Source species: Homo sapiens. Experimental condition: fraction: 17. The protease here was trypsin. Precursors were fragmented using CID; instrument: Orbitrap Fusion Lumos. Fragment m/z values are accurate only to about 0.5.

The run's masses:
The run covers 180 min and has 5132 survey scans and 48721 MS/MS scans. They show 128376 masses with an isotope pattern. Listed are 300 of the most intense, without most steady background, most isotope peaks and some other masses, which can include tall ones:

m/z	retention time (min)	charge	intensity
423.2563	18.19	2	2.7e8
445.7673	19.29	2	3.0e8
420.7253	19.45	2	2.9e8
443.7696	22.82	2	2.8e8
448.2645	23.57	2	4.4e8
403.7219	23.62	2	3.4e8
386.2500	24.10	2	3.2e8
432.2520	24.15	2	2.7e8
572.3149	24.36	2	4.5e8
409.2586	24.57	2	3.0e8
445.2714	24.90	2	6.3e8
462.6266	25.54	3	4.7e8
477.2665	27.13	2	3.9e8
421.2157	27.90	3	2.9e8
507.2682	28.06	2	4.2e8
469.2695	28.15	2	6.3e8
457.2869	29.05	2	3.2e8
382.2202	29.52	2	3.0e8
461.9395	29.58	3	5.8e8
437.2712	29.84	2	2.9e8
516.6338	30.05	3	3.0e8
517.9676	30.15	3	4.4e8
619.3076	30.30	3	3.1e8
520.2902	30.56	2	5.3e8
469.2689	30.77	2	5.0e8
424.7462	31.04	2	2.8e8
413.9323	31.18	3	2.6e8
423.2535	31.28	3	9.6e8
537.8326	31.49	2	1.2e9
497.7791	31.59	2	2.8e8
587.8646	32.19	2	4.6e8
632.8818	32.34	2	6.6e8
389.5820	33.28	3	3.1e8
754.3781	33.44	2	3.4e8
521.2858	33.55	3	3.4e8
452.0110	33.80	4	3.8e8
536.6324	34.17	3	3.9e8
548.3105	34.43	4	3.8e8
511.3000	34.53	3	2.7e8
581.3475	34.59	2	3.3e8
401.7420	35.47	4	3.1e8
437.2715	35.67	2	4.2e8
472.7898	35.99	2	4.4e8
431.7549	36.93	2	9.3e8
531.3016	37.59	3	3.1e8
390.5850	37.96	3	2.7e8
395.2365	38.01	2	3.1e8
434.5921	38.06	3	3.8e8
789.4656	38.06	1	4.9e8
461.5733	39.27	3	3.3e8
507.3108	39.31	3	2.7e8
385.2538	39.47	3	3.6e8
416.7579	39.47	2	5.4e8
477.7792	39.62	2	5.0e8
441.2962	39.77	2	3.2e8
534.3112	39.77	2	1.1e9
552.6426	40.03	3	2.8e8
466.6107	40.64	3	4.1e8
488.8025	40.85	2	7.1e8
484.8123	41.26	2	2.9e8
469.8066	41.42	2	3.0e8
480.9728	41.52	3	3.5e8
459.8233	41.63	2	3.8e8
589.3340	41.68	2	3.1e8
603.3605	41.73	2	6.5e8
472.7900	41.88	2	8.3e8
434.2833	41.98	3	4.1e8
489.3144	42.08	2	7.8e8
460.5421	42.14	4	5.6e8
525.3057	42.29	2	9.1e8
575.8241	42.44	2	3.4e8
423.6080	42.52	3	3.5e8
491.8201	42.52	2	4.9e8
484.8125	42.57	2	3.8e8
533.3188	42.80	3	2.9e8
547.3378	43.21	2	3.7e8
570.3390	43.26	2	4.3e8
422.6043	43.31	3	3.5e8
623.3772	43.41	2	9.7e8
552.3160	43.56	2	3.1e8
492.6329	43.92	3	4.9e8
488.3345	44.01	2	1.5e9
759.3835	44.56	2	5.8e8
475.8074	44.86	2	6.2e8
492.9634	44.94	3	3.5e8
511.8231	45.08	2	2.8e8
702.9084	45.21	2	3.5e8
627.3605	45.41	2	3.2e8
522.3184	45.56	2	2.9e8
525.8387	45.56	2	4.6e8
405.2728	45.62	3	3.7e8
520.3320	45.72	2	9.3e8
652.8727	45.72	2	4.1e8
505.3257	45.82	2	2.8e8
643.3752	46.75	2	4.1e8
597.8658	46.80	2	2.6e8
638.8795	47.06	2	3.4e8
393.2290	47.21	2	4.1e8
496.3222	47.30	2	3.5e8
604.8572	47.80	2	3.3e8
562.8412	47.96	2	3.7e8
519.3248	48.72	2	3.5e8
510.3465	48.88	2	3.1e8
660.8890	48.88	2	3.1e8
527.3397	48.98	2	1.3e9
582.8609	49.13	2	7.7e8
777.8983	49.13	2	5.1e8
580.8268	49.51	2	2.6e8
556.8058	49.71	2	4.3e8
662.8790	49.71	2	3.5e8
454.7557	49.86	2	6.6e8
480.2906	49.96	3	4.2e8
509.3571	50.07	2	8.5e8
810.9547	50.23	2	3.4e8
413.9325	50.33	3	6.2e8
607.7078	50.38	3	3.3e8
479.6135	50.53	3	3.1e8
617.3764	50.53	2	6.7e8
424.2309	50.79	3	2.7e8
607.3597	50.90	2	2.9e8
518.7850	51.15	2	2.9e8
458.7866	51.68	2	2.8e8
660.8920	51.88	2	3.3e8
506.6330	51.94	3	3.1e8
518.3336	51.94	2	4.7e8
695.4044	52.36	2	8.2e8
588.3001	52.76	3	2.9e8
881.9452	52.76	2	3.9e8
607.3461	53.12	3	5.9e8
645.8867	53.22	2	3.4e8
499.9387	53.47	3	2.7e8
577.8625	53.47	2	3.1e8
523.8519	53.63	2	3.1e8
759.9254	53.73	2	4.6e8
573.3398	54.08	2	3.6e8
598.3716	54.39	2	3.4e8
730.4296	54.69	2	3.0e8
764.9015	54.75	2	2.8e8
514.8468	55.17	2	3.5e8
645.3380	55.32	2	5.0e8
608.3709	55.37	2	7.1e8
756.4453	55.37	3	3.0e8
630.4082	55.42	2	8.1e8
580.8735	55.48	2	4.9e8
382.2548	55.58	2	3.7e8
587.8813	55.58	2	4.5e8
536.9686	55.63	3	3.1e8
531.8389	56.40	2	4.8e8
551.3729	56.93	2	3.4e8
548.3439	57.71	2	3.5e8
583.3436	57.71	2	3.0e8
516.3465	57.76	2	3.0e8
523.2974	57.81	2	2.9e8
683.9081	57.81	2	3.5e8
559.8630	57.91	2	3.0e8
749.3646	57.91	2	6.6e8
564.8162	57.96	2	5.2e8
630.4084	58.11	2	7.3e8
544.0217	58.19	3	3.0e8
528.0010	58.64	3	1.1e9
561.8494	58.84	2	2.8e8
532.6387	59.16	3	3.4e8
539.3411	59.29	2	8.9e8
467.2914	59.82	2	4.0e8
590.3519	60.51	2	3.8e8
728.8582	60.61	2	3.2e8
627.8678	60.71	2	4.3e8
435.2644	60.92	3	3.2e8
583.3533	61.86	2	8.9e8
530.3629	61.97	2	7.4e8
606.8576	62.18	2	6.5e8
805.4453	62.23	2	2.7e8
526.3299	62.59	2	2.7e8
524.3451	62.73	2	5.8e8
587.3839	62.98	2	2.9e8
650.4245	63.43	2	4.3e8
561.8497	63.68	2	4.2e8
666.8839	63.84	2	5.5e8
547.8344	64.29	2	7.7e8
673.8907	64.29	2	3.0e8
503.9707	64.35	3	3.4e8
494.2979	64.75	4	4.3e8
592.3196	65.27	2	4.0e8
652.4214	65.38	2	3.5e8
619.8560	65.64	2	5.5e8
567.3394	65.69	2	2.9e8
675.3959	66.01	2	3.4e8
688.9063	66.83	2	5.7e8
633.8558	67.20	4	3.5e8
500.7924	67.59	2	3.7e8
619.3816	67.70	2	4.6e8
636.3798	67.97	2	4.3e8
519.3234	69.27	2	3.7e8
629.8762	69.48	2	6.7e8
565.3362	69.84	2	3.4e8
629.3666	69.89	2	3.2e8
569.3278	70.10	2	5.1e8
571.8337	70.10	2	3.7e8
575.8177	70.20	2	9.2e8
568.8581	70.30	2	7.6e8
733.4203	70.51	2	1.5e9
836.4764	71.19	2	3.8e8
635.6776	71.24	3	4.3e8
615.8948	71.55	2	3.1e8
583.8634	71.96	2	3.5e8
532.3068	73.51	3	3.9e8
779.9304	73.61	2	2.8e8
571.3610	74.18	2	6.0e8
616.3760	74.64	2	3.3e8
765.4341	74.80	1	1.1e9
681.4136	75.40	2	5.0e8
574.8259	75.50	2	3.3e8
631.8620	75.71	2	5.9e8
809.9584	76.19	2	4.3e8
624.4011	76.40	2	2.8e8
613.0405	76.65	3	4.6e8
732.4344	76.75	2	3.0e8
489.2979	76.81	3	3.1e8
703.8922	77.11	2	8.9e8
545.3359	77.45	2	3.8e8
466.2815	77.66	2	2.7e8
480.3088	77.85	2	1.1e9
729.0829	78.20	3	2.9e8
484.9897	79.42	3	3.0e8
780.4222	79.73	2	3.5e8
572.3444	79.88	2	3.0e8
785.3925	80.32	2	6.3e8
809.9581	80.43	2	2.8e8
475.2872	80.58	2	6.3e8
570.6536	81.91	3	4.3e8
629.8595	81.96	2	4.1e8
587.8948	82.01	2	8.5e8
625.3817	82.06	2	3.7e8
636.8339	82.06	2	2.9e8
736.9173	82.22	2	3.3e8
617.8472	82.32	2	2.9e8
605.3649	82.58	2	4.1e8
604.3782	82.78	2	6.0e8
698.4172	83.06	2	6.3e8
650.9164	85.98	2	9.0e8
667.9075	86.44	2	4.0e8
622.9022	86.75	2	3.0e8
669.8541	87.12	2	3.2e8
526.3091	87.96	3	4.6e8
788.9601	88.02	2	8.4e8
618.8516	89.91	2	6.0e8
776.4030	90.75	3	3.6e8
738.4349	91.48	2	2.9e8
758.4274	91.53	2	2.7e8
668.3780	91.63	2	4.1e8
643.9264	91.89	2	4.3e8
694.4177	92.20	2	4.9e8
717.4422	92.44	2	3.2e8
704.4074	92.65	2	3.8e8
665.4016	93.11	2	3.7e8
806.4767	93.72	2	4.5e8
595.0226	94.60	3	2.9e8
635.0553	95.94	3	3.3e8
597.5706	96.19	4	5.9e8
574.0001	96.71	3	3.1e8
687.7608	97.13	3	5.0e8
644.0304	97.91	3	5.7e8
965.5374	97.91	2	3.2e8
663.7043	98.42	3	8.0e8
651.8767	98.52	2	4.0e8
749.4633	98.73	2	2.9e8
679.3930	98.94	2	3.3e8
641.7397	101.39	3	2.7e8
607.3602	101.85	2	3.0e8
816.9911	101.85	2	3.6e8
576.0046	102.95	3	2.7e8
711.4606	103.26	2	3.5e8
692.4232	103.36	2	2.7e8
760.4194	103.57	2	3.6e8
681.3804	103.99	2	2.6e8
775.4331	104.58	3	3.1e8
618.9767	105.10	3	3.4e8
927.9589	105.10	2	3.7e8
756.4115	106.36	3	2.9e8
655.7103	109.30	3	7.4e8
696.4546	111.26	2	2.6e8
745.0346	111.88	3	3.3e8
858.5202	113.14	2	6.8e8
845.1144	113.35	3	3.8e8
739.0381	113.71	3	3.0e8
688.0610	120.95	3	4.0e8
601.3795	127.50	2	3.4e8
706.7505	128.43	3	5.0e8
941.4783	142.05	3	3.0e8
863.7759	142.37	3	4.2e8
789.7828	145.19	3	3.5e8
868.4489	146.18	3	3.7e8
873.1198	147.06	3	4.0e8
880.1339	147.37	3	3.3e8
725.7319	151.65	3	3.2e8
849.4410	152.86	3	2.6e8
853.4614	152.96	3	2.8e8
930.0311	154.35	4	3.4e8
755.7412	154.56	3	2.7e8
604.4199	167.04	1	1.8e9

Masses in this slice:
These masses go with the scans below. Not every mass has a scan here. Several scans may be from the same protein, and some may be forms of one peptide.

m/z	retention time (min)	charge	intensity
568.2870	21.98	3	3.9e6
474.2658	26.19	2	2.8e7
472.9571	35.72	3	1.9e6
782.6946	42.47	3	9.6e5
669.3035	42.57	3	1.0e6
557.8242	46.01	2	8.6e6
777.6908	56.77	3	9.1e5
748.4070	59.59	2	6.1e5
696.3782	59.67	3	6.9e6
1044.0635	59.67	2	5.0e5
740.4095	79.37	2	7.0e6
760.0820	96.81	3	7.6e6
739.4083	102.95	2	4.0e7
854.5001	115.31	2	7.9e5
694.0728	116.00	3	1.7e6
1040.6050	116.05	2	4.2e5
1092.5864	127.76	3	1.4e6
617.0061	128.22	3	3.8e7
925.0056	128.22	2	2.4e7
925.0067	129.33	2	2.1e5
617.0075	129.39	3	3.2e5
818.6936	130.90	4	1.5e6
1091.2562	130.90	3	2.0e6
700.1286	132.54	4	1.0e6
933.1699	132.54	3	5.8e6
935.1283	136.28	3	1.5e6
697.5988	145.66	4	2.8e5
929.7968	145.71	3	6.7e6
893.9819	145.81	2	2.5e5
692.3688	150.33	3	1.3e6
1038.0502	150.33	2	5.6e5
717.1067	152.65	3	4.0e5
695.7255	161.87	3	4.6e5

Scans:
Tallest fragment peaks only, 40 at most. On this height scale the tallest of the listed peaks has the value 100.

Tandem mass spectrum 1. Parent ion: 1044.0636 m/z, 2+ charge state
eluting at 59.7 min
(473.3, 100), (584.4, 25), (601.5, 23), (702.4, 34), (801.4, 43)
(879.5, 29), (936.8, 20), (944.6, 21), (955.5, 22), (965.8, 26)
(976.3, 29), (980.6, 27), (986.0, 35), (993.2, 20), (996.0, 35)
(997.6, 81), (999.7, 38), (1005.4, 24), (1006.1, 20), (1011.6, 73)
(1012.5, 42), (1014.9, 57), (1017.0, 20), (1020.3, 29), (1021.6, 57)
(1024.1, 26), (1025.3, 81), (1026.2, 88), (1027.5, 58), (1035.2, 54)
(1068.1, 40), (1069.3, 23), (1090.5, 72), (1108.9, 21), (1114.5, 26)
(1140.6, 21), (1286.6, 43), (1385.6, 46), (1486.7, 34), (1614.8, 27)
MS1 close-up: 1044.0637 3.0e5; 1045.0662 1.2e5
Call: [+229.1629]-ELNNTC[+57.0215]EPVVTQPK[+229.1629] (0.90)
Peaks accounted for:
473.3	y(2)
997.6	y(7)
1090.5	b(7)
1035.2	precursor-H2O(2+)
1385.6	b(10)
1286.6	y(9) or b(9)
801.4	b(5) or y(5)
1486.7	b(11)
702.4	y(4)
1614.8	b(12)
980.6	y(7)-NH3
584.4	y(3)-NH3
601.5	y(3)

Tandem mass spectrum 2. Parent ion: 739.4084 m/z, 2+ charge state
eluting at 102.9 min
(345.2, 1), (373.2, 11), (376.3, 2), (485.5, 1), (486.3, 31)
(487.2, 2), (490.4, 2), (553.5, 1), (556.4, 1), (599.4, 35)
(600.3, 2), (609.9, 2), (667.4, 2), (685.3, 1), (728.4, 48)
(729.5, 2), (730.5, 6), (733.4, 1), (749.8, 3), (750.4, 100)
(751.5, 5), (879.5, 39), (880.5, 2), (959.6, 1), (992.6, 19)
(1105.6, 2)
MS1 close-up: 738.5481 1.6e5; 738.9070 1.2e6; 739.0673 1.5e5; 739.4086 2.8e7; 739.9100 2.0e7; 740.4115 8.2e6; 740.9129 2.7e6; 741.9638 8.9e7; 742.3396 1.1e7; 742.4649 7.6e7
Call: [+229.1629]-QQLEDMQK[+229.1629] (0.95)
Peaks accounted for:
750.4	y(4)
728.4	b(4)
879.5	y(5)
599.4	b(3)
486.3	b(2)
992.6	y(6)
730.5	precursor-H2O(2+)
751.5	y(4) iso1
600.3	b(3) iso1
880.5	y(5) iso1
376.3	y(1)
729.5	b(4) iso1

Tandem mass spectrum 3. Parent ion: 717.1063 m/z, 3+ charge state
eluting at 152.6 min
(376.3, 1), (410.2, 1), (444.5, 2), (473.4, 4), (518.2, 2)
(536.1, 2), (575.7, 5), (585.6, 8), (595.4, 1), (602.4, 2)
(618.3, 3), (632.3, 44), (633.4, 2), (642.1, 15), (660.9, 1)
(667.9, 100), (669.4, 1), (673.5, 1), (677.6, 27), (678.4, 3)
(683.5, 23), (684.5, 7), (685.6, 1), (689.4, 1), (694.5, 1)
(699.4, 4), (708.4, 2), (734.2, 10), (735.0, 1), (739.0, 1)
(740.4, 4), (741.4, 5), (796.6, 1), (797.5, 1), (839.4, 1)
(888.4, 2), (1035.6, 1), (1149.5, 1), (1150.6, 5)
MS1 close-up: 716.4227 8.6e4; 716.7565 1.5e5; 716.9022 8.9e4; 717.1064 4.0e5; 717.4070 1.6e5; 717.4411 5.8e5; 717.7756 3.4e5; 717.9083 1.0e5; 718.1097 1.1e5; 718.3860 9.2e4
Call: [+229.1629]-SFLTTYQVLALPIPK[+229.1629] (0.90)
Peaks accounted for:
677.6	b(10)(2+)
683.5	y(4)
642.1	b(9)(2+)
734.2	b(11)(2+)
585.6	b(8)(2+)
684.5	y(4) iso1
473.4	y(2)

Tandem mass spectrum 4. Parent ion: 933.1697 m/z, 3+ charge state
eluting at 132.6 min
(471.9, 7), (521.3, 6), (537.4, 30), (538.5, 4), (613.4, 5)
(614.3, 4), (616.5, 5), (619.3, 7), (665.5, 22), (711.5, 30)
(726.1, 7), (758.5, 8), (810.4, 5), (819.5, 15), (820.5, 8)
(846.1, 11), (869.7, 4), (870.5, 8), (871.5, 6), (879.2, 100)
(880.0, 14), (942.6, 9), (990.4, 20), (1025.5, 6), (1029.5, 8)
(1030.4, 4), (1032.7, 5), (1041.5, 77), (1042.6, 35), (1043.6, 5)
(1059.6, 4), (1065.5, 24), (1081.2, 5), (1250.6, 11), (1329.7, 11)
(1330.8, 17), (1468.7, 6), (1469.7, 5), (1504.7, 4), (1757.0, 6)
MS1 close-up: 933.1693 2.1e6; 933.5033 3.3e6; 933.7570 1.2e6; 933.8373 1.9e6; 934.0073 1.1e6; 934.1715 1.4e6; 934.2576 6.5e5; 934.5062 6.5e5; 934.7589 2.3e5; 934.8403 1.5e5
Call: [+229.1629]-IVNGEEAVPGSWPWQVSLQDK[+229.1629] (0.90)
Peaks accounted for:
879.2	y(13)(2+)
1041.5	b(8)
1042.6	b(8) iso1
665.5	y(9)(2+)
990.4	b(16)(2+)
819.5	y(5)
1329.7	y(9)
942.6	b(7)
758.5	y(10)(2+)
820.5	y(5) iso1
1029.5	y(7)-NH3
619.3	y(3)
471.9	b(7)(2+)
726.1	b(12)-H2O(2+)
1468.7	b(12)
521.3	b(8)(2+)
1757.0	y(13)
1469.7	b(12) iso1
613.4	b(4)
1081.2	b(18)-H2O(2+)
1030.4	y(7)-NH3 iso1

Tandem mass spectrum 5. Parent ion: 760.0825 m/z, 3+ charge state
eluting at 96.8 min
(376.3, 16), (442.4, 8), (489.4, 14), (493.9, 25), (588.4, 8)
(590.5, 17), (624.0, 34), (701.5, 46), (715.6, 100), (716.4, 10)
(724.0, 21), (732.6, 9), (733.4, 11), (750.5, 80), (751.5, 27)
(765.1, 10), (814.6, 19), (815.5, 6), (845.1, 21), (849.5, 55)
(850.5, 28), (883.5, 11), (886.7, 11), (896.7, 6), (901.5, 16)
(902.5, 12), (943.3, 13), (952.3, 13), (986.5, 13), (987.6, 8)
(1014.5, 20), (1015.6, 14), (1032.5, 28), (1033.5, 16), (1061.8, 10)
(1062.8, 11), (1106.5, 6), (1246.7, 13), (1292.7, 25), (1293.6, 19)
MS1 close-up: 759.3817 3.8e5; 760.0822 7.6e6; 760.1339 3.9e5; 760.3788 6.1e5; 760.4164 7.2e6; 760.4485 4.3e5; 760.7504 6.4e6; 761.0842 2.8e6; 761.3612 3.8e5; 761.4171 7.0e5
Call: [+229.1629]-EQTLISMPYHVC[+57.0215]TLK[+229.1629] (0.99)
Peaks accounted for:
715.6	b(10)(2+)
750.5	y(4)
849.5	y(5)
701.5	b(4)
624.0	y(8)(2+)
850.5	y(5) iso1
1032.5	b(7)
751.5	y(4) iso1
1292.7	b(9)
493.9	y(6)(2+)
724.0	y(10)-H2O(2+)
845.1	b(12)(2+)
1014.5	b(7)-H2O
814.6	b(5)
1293.6	b(9) iso1
590.5	y(3)
1033.5	b(7) iso1
901.5	b(6)
376.3	y(1)
1015.6	b(7)-H2O iso1
489.4	y(2)
952.3	b(14)(2+)
1246.7	y(8)
986.5	y(6)
883.5	b(6)-H2O
765.1	b(11)(2+)
588.4	b(3)
987.6	y(6) iso1
896.7	y(13)(2+)
815.5	b(5) iso1

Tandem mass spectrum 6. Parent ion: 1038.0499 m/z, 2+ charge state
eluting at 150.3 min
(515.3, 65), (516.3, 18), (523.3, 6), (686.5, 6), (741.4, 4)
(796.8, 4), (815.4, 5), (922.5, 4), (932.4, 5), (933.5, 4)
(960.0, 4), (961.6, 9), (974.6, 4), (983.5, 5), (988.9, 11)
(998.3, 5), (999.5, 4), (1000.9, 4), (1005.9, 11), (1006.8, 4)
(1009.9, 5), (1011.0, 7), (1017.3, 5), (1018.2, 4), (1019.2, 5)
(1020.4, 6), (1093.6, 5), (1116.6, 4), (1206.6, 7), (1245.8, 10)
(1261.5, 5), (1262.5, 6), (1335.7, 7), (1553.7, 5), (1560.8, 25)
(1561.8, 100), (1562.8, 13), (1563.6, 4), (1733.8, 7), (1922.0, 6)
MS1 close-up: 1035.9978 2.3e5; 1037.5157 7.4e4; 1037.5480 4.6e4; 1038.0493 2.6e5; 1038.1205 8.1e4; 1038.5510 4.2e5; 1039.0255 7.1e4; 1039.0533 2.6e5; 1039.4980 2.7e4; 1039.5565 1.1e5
Call: [+229.1629]-LGDPEELMFQYFK[+229.1629] (0.99)
Peaks accounted for:
515.3	b(3)
1560.8	y(10)
516.3	b(3) iso1
961.6	y(5)
523.3	y(2)
686.5	y(3)
983.5	b(7)
1261.5	b(9)
741.4	b(5)

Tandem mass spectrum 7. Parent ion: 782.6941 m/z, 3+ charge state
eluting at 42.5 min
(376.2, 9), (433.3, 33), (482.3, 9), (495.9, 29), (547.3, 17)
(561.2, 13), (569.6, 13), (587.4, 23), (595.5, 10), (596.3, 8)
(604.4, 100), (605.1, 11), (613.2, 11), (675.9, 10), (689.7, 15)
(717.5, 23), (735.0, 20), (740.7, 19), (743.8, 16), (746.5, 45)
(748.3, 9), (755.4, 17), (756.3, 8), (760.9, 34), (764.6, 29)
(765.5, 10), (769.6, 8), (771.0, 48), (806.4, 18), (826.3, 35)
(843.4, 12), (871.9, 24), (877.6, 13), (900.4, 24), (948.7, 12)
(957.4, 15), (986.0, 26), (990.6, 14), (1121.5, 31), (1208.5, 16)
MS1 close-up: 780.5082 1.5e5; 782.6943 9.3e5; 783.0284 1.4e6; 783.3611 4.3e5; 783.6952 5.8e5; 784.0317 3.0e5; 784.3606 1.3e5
Call: [+229.1629]-QGENGQM[+15.9949]MSC[+57.0215]TC[+57.0215]LGNGK[+229.1629] (0.90); or [+229.1629]-QGENGQMM[+15.9949]SC[+57.0215]TC[+57.0215]LGNGK[+229.1629] (0.05)
The peaks do not settle the modification site.
Peaks accounted for, assuming the first:
604.4	y(4)
826.3	b(6)-NH3
433.3	y(2)
1121.5	b(8)
986.0	b(16)(2+) or y(16)-H2O(2+)
871.9	b(13)(2+)
900.4	b(14)(2+)
587.4	y(4)-NH3
717.5	y(5)
806.4	b(12)-H2O(2+)
547.3	y(3)
1208.5	b(9)
957.4	b(15)(2+) or y(15)-H2O(2+)
990.6	b(7)
877.6	y(6)
843.4	b(6)
605.1	b(9)(2+) or y(9)-NH3(2+)
613.2	y(9)(2+)
675.9	b(10)-H2O(2+)
376.2	y(1)

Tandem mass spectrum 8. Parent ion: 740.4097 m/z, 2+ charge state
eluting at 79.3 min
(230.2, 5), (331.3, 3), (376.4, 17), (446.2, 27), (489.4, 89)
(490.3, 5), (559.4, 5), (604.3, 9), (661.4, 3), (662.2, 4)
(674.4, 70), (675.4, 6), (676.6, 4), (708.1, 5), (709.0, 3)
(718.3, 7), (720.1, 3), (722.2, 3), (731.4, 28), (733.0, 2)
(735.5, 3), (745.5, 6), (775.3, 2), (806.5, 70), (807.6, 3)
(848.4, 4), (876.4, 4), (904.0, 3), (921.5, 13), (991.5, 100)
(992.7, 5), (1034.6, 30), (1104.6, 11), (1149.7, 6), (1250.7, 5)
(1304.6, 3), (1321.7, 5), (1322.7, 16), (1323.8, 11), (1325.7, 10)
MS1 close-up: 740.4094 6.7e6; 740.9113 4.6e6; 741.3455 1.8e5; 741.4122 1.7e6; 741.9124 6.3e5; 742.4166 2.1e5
Call: [+229.1629]-TDLDAMDIK[+229.1629] (0.99)
Peaks accounted for:
991.5	b(7)
489.4	y(2)
674.4	b(4)
806.5	y(5)
1034.6	y(7)
731.4	precursor-H2O(2+)
446.2	b(2)
376.4	y(1)
921.5	y(6)
1104.6	b(8)
604.3	y(3)
745.5	b(5)
1149.7	y(8)
675.4	b(4) iso1
559.4	b(3)
490.3	y(2) iso1
876.4	b(6)
848.4	a(6)
807.6	y(5) iso1
331.3	b(1)
735.5	y(4)

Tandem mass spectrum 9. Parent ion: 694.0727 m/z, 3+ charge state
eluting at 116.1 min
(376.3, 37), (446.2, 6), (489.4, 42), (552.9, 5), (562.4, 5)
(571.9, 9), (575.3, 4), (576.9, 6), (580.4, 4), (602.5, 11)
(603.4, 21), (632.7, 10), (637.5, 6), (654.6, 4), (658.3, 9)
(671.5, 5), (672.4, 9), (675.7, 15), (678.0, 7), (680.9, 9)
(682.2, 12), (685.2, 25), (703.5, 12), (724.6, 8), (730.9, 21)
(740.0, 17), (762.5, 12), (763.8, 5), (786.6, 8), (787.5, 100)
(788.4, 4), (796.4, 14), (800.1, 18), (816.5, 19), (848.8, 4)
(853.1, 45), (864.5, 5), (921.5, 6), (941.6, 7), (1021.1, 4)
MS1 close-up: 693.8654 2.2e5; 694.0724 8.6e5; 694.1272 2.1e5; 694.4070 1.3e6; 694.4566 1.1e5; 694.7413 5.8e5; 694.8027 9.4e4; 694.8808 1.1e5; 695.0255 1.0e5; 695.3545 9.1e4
Call: [+229.1629]-YNSLTINNDITLLK[+229.1629] (0.99)
Peaks accounted for:
787.5	y(12)(2+)
853.1	b(13)(2+)
489.4	y(2)
376.3	y(1)
730.9	b(11)-H2O(2+)
816.5	y(5)
740.0	b(11)(2+)
796.4	b(12)(2+)
703.5	y(4)
602.5	y(3)
632.7	b(9)(2+)
921.5	b(6)
580.4	y(8)(2+)
575.3	b(8)(2+)

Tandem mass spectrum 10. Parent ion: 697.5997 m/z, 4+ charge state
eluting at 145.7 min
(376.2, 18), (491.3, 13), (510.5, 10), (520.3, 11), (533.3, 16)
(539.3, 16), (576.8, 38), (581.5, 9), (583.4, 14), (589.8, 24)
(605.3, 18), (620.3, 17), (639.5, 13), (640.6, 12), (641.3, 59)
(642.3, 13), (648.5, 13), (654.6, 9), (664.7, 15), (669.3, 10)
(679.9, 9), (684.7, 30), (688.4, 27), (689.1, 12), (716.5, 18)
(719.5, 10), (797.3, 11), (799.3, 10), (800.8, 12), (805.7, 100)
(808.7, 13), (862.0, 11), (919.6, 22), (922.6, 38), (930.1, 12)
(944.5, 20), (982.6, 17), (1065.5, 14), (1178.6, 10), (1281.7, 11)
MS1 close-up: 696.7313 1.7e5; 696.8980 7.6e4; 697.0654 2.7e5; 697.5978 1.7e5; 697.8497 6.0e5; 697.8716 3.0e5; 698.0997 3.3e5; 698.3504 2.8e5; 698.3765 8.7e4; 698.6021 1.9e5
Call: [+229.1629]-LMSSNSTDLPLNIEC[+57.0215]FMNDK[+229.1629] (0.90)
Peaks accounted for:
805.7	y(11)(2+)
922.6	a(7)
919.6	y(13)(2+)
376.2	y(1)
605.3	y(3)
533.3	a(3)
1065.5	b(8)
808.7	b(13)(2+)
648.5	b(4)
491.3	y(2)
862.0	y(12)(2+)
1178.6	b(9)

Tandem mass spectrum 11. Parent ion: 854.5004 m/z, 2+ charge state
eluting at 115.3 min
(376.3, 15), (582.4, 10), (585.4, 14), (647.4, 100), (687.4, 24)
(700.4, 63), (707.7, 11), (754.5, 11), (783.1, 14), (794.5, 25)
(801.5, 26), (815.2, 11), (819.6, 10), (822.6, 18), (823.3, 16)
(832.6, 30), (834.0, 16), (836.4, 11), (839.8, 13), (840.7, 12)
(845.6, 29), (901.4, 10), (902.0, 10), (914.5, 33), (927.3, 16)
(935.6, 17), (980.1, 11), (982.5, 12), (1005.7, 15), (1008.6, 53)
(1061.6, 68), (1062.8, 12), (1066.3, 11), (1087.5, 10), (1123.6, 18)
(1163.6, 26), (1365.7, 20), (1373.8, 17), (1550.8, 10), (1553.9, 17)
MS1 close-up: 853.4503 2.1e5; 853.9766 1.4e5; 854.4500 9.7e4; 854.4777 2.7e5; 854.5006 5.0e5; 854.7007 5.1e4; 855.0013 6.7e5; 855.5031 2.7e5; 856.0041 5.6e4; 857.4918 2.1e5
Call: [+229.1629]-LLEDTLFPSSK[+229.1629] (0.99)
Peaks accounted for:
647.4	y(4)
1061.6	b(7)
700.4	b(4)
1008.6	y(7)
914.5	b(6)
845.6	precursor-H2O(2+)
801.5	b(5)
794.5	y(5)
1365.7	y(10)
1123.6	y(8)
376.3	y(1)
585.4	b(3)

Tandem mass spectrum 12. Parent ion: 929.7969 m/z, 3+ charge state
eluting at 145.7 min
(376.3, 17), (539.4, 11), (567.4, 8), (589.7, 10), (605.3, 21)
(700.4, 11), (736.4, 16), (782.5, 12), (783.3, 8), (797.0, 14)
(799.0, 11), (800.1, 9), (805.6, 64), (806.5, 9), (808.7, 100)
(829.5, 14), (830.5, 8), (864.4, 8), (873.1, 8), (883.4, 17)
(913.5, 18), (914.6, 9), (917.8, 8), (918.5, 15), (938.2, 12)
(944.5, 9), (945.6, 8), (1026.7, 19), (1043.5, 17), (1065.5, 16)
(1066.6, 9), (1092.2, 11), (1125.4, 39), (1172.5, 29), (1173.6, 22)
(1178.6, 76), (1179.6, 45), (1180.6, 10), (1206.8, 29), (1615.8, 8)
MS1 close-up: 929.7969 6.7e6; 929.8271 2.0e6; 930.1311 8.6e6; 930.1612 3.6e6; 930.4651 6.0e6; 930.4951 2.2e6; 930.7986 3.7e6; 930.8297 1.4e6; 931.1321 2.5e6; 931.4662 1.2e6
The same neutral mass as scan 10, in a different charge state and at about the same time. Shared peaks include scan 10's b(8), b(9), b(13)(2+), y(1), y(3) and y(11)(2+).
Call: [+229.1629]-LMSSNSTDLPLNIEC[+57.0215]FMNDK[+229.1629] (0.90)
Peaks accounted for:
808.7	b(13)(2+)
1178.6	b(9)
805.6	y(11)(2+)
1179.6	b(9) iso1
1172.5	y(7)
1206.8	b(19)(2+)
1173.6	y(7) iso1
605.3	y(3)
1026.7	b(16)(2+)
376.3	y(1)
883.4	y(5)
1043.5	y(6)
1065.5	b(8)
736.4	y(4)
1092.2	b(17)(2+)
700.4	y(9)(2+)
1066.6	b(8) iso1
873.1	b(14)(2+)
1615.8	b(13)

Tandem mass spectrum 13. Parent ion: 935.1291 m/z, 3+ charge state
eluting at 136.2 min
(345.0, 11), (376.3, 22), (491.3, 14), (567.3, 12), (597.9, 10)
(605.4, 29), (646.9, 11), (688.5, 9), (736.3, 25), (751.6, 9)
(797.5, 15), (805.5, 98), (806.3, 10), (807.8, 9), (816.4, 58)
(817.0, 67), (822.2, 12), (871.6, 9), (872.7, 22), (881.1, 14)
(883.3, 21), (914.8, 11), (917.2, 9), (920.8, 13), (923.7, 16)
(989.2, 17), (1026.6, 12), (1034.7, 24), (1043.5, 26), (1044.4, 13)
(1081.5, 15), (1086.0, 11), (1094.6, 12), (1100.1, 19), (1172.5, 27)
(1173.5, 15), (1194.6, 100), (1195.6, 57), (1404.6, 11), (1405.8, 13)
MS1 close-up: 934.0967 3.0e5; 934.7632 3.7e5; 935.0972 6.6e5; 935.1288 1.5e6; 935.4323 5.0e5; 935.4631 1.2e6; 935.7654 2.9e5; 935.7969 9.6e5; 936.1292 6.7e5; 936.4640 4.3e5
Against scan 10, the neutral mass is about 16.00 Da heavier. The peaks in common include scan 10's y(1), y(2), y(3) and y(11)(2+). Shifted by that mass, divided by the ion's charge: that scan's b(8) to 1081.5, b(9) to 1194.6, b(13)(2+) to 816.4.
Call: [+229.1629]-LM[+15.9949]SSNSTDLPLNIEC[+57.0215]FMNDK[+229.1629] (0.99)
Peaks accounted for:
1194.6	b(9)
805.5	y(11)(2+)
816.4	b(13)(2+)
1195.6	b(9) iso1
605.4	y(3)
1172.5	y(7)
1043.5	y(6)
736.3	y(4)
1034.7	b(16)(2+)
376.3	y(1)
883.3	y(5)
1100.1	b(17)(2+)
1173.5	y(7) iso1
1081.5	b(8)
881.1	b(14)(2+)
491.3	y(2)
1044.4	y(6) iso1
1404.6	b(11)
597.9	b(9)(2+)

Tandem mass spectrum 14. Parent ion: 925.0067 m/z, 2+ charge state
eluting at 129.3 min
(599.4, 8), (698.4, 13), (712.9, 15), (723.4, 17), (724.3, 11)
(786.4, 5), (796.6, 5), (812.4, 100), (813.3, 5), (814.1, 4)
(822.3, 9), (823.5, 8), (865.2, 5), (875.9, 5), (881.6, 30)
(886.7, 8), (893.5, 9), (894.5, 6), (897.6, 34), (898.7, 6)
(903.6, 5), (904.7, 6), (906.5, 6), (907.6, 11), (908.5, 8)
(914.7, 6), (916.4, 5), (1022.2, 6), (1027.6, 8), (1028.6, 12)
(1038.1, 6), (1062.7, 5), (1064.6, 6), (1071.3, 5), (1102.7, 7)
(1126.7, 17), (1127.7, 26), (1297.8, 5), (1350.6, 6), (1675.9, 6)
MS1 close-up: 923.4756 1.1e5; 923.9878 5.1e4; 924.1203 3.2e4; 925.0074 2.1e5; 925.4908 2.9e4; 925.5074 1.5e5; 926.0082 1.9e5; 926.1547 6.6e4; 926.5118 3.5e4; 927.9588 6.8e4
Call: [+229.1629]-SVLDAAQIVGLNC[+47.9847]LR (0.35)
Peaks accounted for:
897.6	b(7)-NH3
723.4	y(6)
1126.7	b(9)
698.4	b(5)-NH3
822.3	y(7)
1027.6	b(8)
914.7	b(7)
898.7	b(7)-NH3 iso1
786.4	b(6)

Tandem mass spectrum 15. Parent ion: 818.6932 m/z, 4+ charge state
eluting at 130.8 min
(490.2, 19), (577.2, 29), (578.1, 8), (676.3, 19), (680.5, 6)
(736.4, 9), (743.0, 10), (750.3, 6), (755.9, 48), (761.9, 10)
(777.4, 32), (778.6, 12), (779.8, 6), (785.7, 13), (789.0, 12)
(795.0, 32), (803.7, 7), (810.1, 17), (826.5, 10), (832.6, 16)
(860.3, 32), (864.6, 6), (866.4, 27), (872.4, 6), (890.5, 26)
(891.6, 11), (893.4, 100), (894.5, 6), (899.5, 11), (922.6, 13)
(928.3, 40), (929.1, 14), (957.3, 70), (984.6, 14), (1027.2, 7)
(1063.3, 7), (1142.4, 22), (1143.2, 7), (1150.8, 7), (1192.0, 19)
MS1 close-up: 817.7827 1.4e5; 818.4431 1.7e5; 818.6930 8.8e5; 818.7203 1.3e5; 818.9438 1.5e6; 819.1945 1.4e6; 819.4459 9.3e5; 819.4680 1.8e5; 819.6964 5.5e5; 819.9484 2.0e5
Call: [+229.1629]-VVTPLSPPTNLHLEANPDTGVLTVSWER (0.90)
Peaks accounted for:
957.3	b(16)(2+)
777.4	y(6)
577.2	y(4)
890.5	y(7)
1142.4	b(20)(2+)
490.2	y(3)
676.3	y(5)
1192.0	b(21)(2+)
778.6	y(6) iso1
891.6	y(7) iso1
826.5	b(6)
578.1	y(4) iso1
1063.3	b(18)(2+)
864.6	b(14)(2+)
680.5	y(12)(2+)
872.4	y(7)-H2O

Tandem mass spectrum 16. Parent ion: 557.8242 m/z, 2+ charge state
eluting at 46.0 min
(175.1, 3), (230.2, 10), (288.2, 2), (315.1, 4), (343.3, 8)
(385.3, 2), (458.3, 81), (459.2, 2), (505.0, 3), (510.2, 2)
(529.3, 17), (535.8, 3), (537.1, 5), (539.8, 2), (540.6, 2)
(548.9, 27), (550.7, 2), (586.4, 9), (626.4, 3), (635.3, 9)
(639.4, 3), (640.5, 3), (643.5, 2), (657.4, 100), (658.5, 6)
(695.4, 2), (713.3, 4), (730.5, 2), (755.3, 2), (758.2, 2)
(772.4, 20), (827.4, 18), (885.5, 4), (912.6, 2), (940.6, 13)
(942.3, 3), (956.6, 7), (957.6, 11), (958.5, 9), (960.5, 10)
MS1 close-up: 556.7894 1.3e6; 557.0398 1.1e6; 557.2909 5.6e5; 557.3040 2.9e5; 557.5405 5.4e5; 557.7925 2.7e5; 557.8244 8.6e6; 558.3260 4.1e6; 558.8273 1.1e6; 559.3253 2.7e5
Call: [+229.1629]-IDAPSNLR (0.99)
Peaks accounted for:
657.4	y(6)
458.3	b(2)
548.9	precursor-H2O(2+)
772.4	y(7)
827.4	b(6)
529.3	b(3)
940.6	b(7)
586.4	y(5)
343.3	b(1)
658.5	y(6) iso1
713.3	b(5)
315.1	a(1)
175.1	y(1)
640.5	y(6)-NH3
626.4	b(4)
639.4	y(6)-H2O
755.3	y(7)-NH3
459.2	b(2) iso1
288.2	y(2)
695.4	b(5)-H2O
385.3	y(3)-NH3

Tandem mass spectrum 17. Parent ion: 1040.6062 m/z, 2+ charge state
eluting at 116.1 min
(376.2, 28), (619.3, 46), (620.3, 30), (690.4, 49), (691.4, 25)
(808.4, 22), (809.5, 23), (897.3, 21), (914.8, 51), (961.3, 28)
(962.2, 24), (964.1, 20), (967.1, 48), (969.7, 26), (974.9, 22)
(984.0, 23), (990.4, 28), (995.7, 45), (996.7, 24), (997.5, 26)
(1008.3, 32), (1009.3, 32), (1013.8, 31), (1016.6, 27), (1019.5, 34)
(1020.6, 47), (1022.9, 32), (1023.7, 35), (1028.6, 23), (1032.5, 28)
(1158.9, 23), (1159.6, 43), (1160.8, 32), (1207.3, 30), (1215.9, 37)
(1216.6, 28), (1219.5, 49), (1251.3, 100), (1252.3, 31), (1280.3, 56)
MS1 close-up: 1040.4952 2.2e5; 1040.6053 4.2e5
Call: [+229.1629]-YNSLTINNDITLLK[+229.1629] (0.60)
Peaks accounted for:
690.4	b(4)-NH3
1159.6	y(8)
1160.8	y(8) iso1
376.2	y(1)
691.4	b(4)-NH3 iso1
1028.6	y(7)-NH3
808.4	b(5)

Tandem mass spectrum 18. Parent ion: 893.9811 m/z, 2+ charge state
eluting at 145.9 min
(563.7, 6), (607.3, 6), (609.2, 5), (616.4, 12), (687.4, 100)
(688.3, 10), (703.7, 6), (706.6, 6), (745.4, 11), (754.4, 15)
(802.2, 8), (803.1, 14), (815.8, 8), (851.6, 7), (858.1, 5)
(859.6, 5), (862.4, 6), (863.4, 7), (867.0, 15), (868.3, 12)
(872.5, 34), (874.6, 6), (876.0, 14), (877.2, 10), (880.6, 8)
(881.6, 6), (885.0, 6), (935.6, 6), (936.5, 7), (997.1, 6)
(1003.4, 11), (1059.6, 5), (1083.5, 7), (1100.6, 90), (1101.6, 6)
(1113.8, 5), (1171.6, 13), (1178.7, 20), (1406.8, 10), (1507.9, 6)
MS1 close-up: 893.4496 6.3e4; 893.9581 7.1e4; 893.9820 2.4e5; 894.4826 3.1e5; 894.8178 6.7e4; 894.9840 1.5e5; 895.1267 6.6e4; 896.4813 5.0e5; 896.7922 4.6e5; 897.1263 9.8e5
Call: [+229.1629]-VTWAPPPSIDLTNF (0.99)
Peaks accounted for:
687.4	b(4)
1100.6	y(10)
1178.7	b(9)
1171.6	y(11)
616.4	b(3)
1003.4	y(9)
1406.8	b(11)
688.3	b(4) iso1
1083.5	y(10)-NH3
1507.9	b(12)
885.0	precursor-H2O(2+)
1101.6	y(10) iso1
609.2	y(5)

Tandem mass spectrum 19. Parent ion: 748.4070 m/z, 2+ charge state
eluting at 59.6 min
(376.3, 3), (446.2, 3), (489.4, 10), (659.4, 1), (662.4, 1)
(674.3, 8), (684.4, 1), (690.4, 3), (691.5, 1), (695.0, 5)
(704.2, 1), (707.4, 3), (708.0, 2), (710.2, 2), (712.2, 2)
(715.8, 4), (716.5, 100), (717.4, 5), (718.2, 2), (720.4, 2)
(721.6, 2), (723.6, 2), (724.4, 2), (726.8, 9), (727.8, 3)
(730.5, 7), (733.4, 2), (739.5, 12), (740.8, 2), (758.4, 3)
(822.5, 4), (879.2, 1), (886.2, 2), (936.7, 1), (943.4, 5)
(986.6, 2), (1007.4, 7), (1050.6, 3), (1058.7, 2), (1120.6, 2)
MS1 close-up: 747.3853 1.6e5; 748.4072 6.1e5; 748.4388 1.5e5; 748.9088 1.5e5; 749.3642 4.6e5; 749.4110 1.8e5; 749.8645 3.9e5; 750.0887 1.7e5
Compared with scan 8, the neutral mass is about 15.99 Da heavier. Recurring here: that scan's b(2), b(4), y(1) and y(2). Moved by the same mass: scan 8's b(7) to 1007.4, b(8) to 1120.6, y(5) to 822.5, y(7) to 1050.6.
Call: [+229.1629]-TDLDAM[+15.9949]DIK[+229.1629] (0.99)
Peaks accounted for:
739.5	precursor-H2O(2+)
489.4	y(2)
674.3	b(4)
1007.4	b(7)
822.5	y(5)
446.2	b(2)
1050.6	y(7)
376.3	y(1)
1120.6	b(8)

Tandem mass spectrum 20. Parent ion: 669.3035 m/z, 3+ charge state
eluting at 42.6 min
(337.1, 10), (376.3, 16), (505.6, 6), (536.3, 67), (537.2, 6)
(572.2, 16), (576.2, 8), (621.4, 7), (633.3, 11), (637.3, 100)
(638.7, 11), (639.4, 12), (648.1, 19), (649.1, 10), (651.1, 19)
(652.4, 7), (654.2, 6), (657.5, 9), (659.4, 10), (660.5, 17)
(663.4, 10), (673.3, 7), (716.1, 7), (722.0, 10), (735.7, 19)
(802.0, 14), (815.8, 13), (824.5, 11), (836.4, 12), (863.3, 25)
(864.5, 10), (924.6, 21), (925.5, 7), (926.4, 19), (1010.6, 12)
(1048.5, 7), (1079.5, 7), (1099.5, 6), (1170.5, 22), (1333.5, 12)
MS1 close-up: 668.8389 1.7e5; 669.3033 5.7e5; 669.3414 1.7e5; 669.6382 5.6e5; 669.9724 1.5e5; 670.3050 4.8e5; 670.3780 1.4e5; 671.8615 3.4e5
Call: [+229.1629]-EGC[+57.0215]GTEFC[+57.0215]YHC[+57.0215]K[+229.1629] (0.99)
Peaks accounted for:
536.3	y(2)
863.3	b(6)
1170.5	b(8)
735.7	b(10)(2+)
376.3	y(1)
572.2	y(6)(2+)
815.8	b(11)(2+)
1333.5	b(9)
836.4	y(4)
1010.6	b(7)
824.5	y(11)(2+)
633.3	b(4)
864.5	b(6) iso1
337.1	y(3)(2+)
663.4	precursor-H2O(3+)
576.2	b(3)
673.3	y(3)
537.2	y(2) iso1
505.6	b(7)(2+)

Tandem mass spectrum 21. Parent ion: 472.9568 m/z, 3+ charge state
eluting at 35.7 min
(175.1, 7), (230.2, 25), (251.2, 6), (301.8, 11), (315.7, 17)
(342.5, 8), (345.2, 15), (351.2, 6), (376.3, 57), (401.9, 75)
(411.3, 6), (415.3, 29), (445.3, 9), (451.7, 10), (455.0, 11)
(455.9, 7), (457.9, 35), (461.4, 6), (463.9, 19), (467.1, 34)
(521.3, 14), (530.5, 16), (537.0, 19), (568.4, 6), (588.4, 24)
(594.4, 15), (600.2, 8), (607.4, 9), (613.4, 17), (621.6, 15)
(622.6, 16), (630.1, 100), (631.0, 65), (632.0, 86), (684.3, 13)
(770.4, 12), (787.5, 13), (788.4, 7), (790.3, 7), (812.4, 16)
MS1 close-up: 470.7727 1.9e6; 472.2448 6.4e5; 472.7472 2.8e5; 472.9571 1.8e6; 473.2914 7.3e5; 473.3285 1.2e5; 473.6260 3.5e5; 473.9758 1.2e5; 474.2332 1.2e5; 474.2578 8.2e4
Call: [+229.1629]-DREAQLVK[+229.1629] (0.99)
Peaks accounted for:
376.3	y(1)
467.1	precursor-H2O(3+)
415.3	b(5)(2+)
588.4	y(3)
537.0	y(7)(2+)
315.7	b(3)(2+)
613.4	b(3)-NH3
812.4	b(5)-NH3
345.2	b(1)
521.3	b(7)(2+)
787.5	y(5)
684.3	b(4)-NH3
788.4	y(5) iso1
251.2	b(2)(2+)
351.2	b(4)(2+)

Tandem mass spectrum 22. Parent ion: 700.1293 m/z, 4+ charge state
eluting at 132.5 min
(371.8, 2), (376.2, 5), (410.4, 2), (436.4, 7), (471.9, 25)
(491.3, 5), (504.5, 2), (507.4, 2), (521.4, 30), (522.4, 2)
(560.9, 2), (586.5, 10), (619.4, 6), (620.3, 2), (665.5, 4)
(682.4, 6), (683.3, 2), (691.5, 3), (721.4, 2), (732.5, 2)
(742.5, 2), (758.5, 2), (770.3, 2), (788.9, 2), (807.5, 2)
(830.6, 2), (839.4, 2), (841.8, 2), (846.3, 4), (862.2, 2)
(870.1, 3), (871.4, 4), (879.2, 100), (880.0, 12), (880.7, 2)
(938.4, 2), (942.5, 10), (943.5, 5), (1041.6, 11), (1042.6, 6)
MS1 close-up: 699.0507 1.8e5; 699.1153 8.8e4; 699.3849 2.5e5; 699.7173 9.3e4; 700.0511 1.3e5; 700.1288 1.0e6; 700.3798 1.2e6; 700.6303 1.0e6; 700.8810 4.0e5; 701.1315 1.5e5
Same neutral mass as scan 4, in a different charge state and at about the same time. Recurring here: that scan's b(7), b(7)(2+), b(8), b(8)(2+), y(3), y(9)(2+), y(10)(2+) and y(13)(2+).
Call: [+229.1629]-IVNGEEAVPGSWPWQVSLQDK[+229.1629] (0.99)
Peaks accounted for:
879.2	y(13)(2+)
521.4	b(8)(2+)
471.9	b(7)(2+)
1041.6	b(8)
942.5	b(7)
619.4	y(3)
1042.6	b(8) iso1
491.3	y(2)
376.2	y(1)
943.5	b(7) iso1
665.5	y(9)(2+)
871.4	b(6)
758.5	y(10)(2+)
732.5	y(4)
830.6	y(12)(2+)
620.3	y(3) iso1

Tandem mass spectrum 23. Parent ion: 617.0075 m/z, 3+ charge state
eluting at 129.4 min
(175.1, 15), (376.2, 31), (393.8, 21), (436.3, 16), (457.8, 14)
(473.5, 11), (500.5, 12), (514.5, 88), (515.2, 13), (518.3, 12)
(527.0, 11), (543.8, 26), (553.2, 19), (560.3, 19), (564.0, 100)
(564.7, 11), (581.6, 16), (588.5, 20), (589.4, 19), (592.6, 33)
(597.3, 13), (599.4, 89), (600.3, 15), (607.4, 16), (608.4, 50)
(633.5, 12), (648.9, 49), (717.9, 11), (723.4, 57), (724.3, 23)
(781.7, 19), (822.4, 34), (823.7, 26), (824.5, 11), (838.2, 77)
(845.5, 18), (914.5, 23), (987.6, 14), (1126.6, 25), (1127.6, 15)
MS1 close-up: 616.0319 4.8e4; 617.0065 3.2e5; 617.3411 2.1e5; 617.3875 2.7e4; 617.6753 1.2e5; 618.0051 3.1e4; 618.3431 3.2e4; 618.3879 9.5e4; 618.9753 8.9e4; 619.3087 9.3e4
Call: [+229.1629]-SVLDAAQIVGLNC[+47.9847]LR (0.40)
Peaks accounted for:
564.0	b(9)(2+)
514.5	b(8)(2+)
838.2	b(14)(2+)
723.4	y(6)
648.9	b(11)(2+)
822.4	y(7)
592.6	b(10)(2+)
1126.6	b(9)
724.3	y(6) iso1
914.5	b(7)
393.8	b(6)(2+)
553.2	y(4)
781.7	b(13)(2+)
175.1	y(1)
1127.6	b(9) iso1
457.8	b(7)(2+)

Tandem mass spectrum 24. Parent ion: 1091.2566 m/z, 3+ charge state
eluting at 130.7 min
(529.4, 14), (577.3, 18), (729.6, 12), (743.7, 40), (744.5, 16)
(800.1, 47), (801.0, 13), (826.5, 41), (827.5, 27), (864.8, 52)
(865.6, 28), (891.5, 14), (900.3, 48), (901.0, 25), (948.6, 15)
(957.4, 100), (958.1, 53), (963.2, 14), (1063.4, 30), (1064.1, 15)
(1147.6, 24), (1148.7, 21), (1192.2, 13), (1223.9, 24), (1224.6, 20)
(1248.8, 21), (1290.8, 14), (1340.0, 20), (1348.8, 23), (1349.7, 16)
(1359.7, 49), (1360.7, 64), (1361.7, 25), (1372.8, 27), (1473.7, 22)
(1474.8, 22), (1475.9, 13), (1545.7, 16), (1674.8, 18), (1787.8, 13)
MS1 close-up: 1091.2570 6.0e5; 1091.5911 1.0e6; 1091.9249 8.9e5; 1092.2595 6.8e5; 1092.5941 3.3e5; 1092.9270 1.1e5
The same neutral mass as scan 15, at another charge and at about the same time. Recurring here: that scan's b(6), b(14)(2+), b(16)(2+), b(18)(2+) and y(4).
Call: [+229.1629]-VVTPLSPPTNLHLEANPDTGVLTVSWER (0.90)
Peaks accounted for:
957.4	b(16)(2+)
864.8	b(14)(2+)
1359.7	y(12)
900.3	b(15)(2+)
800.1	b(13)(2+)
826.5	b(6)
743.7	b(12)(2+)
1063.4	b(18)(2+)
827.5	b(6) iso1
1223.9	y(22)(2+)
1147.6	y(10)
1348.8	b(11)
1474.8	y(13) iso1
1473.7	y(13)
1148.7	y(10) iso1
577.3	y(4)
1349.7	b(11) iso1
529.4	b(3)
891.5	b(15)-NH3(2+) or b(15)-H2O(2+)

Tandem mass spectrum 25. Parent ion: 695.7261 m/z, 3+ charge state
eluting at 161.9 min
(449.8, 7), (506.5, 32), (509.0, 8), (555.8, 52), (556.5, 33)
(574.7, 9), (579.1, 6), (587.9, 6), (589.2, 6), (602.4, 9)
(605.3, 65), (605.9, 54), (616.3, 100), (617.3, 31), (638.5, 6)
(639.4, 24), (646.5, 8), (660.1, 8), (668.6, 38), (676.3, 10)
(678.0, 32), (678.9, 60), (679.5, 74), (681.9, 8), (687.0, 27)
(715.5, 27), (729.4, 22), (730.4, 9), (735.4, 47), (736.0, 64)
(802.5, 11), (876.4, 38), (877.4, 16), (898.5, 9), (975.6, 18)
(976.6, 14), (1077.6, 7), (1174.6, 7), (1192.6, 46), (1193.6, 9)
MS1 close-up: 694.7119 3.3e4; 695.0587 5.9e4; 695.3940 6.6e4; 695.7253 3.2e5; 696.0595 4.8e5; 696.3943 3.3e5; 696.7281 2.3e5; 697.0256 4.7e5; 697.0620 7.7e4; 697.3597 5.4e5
Call: [+229.1629]-DVDPIELVVFLPALC[+57.0215]R (0.90)
Peaks accounted for:
616.3	y(5)
605.3	b(9)(2+)
678.9	b(10)(2+)
555.8	b(8)(2+)
735.4	b(11)(2+)
876.4	y(7)
617.3	y(5) iso1
715.5	y(12)(2+)
729.4	y(6)
975.6	y(8)
877.4	y(7) iso1
976.6	y(8) iso1
898.5	b(6)
730.4	y(6) iso1
449.8	b(6)(2+)

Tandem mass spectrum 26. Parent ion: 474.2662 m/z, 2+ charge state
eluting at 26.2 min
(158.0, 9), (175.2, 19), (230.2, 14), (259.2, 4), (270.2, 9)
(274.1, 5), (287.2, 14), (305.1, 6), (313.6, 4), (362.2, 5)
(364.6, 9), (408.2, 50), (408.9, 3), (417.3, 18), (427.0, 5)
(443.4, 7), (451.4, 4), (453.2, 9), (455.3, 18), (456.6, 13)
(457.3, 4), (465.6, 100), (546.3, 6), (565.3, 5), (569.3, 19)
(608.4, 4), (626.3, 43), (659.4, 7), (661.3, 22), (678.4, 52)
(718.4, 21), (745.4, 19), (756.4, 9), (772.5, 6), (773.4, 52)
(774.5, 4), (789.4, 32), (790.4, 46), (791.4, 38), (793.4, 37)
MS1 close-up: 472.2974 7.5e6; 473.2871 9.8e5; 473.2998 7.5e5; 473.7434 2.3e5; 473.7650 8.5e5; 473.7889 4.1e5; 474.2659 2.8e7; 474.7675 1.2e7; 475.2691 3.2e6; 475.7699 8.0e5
Call: [+229.1629]-GPANGFR (0.99)
Peaks accounted for:
465.6	precursor-H2O(2+)
773.4	b(6)
626.3	b(5)
661.3	y(6)
745.4	a(6)
569.3	b(4)
175.2	y(1)
455.3	b(3)
287.2	b(1)
756.4	b(6)-NH3
158.0	y(1)-NH3
305.1	y(2)-NH3
546.3	y(5)-H2O
362.2	y(3)-NH3
608.4	b(5)-H2O
774.5	b(6) iso1
259.2	a(1)

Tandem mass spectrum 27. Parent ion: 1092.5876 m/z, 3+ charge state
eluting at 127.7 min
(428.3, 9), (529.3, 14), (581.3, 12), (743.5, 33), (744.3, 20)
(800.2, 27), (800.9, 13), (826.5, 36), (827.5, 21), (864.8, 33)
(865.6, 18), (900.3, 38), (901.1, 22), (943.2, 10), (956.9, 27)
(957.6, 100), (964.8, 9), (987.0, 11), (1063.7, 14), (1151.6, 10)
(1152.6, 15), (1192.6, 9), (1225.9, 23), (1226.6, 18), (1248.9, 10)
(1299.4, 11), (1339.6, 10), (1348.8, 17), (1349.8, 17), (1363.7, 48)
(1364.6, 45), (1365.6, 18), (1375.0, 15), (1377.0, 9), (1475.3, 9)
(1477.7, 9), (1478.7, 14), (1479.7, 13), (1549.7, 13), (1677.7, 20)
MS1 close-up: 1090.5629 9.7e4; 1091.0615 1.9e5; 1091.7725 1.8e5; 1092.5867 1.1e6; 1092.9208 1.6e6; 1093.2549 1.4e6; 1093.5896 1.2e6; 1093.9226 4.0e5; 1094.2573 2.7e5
Call: [+229.1629]-VVTPLSPPTNLHLEANPDTGVLTVSW[+3.9949]ER (0.35)
Peaks accounted for:
1363.7	y(12)
1364.6	y(12) iso1
900.3	b(15)(2+)
826.5	b(6)
743.5	b(12)(2+)
864.8	b(14)(2+)
800.2	b(13)(2+)
956.9	b(16)(2+)
1225.9	y(22)(2+)
827.5	b(6) iso1
1677.7	y(15)
1349.8	b(11) iso1
1348.8	b(11)
529.3	b(3)
581.3	y(4)
1151.6	y(10)
964.8	y(17)(2+)
1477.7	y(13)
428.3	b(2)

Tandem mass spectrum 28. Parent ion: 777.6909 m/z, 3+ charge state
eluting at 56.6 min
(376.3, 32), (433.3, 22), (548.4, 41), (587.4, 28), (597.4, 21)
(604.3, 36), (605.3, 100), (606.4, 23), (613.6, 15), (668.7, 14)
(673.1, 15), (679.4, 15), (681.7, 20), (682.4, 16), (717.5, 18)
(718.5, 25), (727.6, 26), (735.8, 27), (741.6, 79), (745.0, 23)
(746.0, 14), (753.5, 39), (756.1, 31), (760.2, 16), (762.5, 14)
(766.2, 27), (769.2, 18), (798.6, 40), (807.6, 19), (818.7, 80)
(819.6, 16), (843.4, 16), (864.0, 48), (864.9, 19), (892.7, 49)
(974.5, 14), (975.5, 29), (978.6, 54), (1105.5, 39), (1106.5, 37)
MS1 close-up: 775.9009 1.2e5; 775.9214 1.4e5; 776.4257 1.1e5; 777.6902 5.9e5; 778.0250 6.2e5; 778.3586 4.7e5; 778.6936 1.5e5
Compared with scan 7, this peptide measures about 15.01 Da lighter. The peaks in common include scan 7's b(6), y(1), y(2) and y(9)(2+). Shifted by that mass, divided by the ion's charge: that scan's b(13)(2+) to 864.0, b(14)(2+) to 892.7.
Call: [+229.1629]-QGENGQMMSC[+57.0215]TC[+57.0215]LGN[+0.9840]GK[+229.1629] (0.75); or [+229.1629]-QGEN[+0.9840]GQMMSC[+57.0215]TC[+57.0215]LGNGK[+229.1629] (0.10)
The peaks do not settle the modification site.
Peaks accounted for, assuming the first:
605.3	y(4)
978.6	b(16)(2+)
892.7	b(14)(2+)
864.0	b(13)(2+)
548.4	y(3)
798.6	b(12)-H2O(2+)
1105.5	b(8)
376.3	y(1)
587.4	y(4)-H2O
727.6	b(11)(2+)
718.5	y(5)
606.4	y(4) iso1
745.0	y(11)(2+)
433.3	y(2)
807.6	b(12)(2+)
843.4	b(6)
679.4	y(10)(2+)
613.6	y(9)(2+)
974.5	b(7)

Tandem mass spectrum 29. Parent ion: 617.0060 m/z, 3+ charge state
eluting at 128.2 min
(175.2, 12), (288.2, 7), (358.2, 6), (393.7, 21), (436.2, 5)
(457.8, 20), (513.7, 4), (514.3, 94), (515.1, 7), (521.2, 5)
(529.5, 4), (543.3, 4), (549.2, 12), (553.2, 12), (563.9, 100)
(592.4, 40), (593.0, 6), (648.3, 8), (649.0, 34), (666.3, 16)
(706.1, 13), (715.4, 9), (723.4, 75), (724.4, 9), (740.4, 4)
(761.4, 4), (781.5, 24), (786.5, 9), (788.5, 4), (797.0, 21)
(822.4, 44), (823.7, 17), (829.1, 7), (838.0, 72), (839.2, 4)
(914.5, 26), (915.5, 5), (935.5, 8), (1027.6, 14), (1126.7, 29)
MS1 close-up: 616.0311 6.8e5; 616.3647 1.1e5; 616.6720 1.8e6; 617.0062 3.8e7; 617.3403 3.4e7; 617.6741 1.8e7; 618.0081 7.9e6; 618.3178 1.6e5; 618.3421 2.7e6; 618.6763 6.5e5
Call: [+229.1629]-SVLDAAQIVGLNC[+47.9847]LR (0.90)
Peaks accounted for:
563.9	b(9)(2+)
514.3	b(8)(2+)
723.4	y(6)
838.0	b(14)(2+)
822.4	y(7)
592.4	b(10)(2+)
649.0	b(11)(2+)
1126.7	b(9)
914.5	b(7)
781.5	b(13)(2+)
393.7	b(6)(2+)
457.8	b(7)(2+)
666.3	y(5)
1027.6	b(8)
706.1	b(12)(2+)
175.2	y(1)
553.2	y(4)
724.4	y(6) iso1
786.5	b(6)
715.4	b(5)
935.5	y(8)
648.3	y(5)-H2O
288.2	y(2)
829.1	b(14)-H2O(2+)
358.2	b(5)(2+)
915.5	b(7) iso1
529.5	b(3)

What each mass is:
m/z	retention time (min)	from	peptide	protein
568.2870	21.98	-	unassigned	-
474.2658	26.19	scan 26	[+229.1629]-GPANGFR	CAPRIN1
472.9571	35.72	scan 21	[+229.1629]-DREAQLVK[+229.1629]	SLC12A6
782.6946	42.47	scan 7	[+229.1629]-QGENGQM[+15.9949]MSC[+57.0215]TC[+57.0215]LGNGK[+229.1629] (site uncertain)	FN1
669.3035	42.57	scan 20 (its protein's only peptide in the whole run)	[+229.1629]-EGC[+57.0215]GTEFC[+57.0215]YHC[+57.0215]K[+229.1629]	RNF19A (rests on one peptide)
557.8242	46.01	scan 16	[+229.1629]-IDAPSNLR	FN1
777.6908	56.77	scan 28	[+229.1629]-QGENGQMMSC[+57.0215]TC[+57.0215]LGN[+0.9840]GK[+229.1629] (site uncertain)	FN1
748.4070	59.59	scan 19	[+229.1629]-TDLDAM[+15.9949]DIK[+229.1629]	CHAMP1
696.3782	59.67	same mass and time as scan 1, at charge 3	[+229.1629]-ELNNTC[+57.0215]EPVVTQPK[+229.1629]	HSPH1
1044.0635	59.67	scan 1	[+229.1629]-ELNNTC[+57.0215]EPVVTQPK[+229.1629]	HSPH1
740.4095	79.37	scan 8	[+229.1629]-TDLDAMDIK[+229.1629]	CHAMP1
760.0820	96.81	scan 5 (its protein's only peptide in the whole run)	[+229.1629]-EQTLISMPYHVC[+57.0215]TLK[+229.1629]	SEC63 (rests on one peptide)
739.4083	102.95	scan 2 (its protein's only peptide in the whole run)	[+229.1629]-QQLEDMQK[+229.1629]	PROX1 (rests on one peptide)
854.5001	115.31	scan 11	[+229.1629]-LLEDTLFPSSK[+229.1629]	CHAMP1
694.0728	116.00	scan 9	[+229.1629]-YNSLTINNDITLLK[+229.1629]	Chymotrypsinogen A (P00766) of Bos taurus, a contaminant
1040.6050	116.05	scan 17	[+229.1629]-YNSLTINNDITLLK[+229.1629] (uncertain)	Chymotrypsinogen A (P00766) of Bos taurus, a contaminant, if the peptide is right
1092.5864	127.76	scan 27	[+229.1629]-VVTPLSPPTNLHLEANPDTGVLTVSW[+3.9949]ER (only a guess)	FN1, if the peptide is right
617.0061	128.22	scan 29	[+229.1629]-SVLDAAQIVGLNC[+47.9847]LR	HSPH1
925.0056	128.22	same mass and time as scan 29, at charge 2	[+229.1629]-SVLDAAQIVGLNC[+47.9847]LR	HSPH1
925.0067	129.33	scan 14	[+229.1629]-SVLDAAQIVGLNC[+47.9847]LR (only a guess)	HSPH1, if the peptide is right
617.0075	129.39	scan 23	[+229.1629]-SVLDAAQIVGLNC[+47.9847]LR (only a guess)	HSPH1, if the peptide is right
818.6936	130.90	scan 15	[+229.1629]-VVTPLSPPTNLHLEANPDTGVLTVSWER	FN1
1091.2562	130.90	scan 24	[+229.1629]-VVTPLSPPTNLHLEANPDTGVLTVSWER	FN1
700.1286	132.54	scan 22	[+229.1629]-IVNGEEAVPGSWPWQVSLQDK[+229.1629]	Chymotrypsinogen A (P00766) of Bos taurus, a contaminant
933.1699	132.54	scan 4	[+229.1629]-IVNGEEAVPGSWPWQVSLQDK[+229.1629]	Chymotrypsinogen A (P00766) of Bos taurus, a contaminant
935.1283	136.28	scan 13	[+229.1629]-LM[+15.9949]SSNSTDLPLNIEC[+57.0215]FMNDK[+229.1629]	HSPH1
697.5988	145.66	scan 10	[+229.1629]-LMSSNSTDLPLNIEC[+57.0215]FMNDK[+229.1629]	HSPH1
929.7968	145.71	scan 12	[+229.1629]-LMSSNSTDLPLNIEC[+57.0215]FMNDK[+229.1629]	HSPH1
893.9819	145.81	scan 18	[+229.1629]-VTWAPPPSIDLTNF	FN1
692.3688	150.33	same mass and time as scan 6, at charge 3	[+229.1629]-LGDPEELMFQYFK[+229.1629]	NAA25
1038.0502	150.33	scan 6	[+229.1629]-LGDPEELMFQYFK[+229.1629]	NAA25
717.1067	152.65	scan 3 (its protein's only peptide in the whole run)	[+229.1629]-SFLTTYQVLALPIPK[+229.1629]	WSB2 (rests on one peptide)
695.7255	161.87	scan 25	[+229.1629]-DVDPIELVVFLPALC[+57.0215]R	RPL7A

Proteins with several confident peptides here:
- Scans 1, 10, 12, 13 and 29: 3 peptides of Heat shock protein 105 kDa (HSPH1, Q92598). These scans cover residues 155-169, 276-295 and 791-804 of its 858 residues. Scans 14 and 23 may belong here too.
- Scans 4, 9 and 22: 2 peptides of Chymotrypsinogen A (P00766, Bos taurus), a common contaminant. These scans cover residues 16-36 and 94-107 of its 245 residues. Scan 17 may belong here too.
- Scans 7, 15, 16, 18, 24 and 28: 4 peptides of Fibronectin (FN1, P02751). These scans cover residues 1170-1197, 1376-1389, 1994-2001 and 2358-2374 of its 2477 residues. Scan 27 may belong here too.
- Scans 8, 11 and 19: 2 peptides of Chromosome alignment-maintaining phosphoprotein 1 (CHAMP1, Q96JM3). These scans cover residues 607-617 and 639-647 of its 812 residues.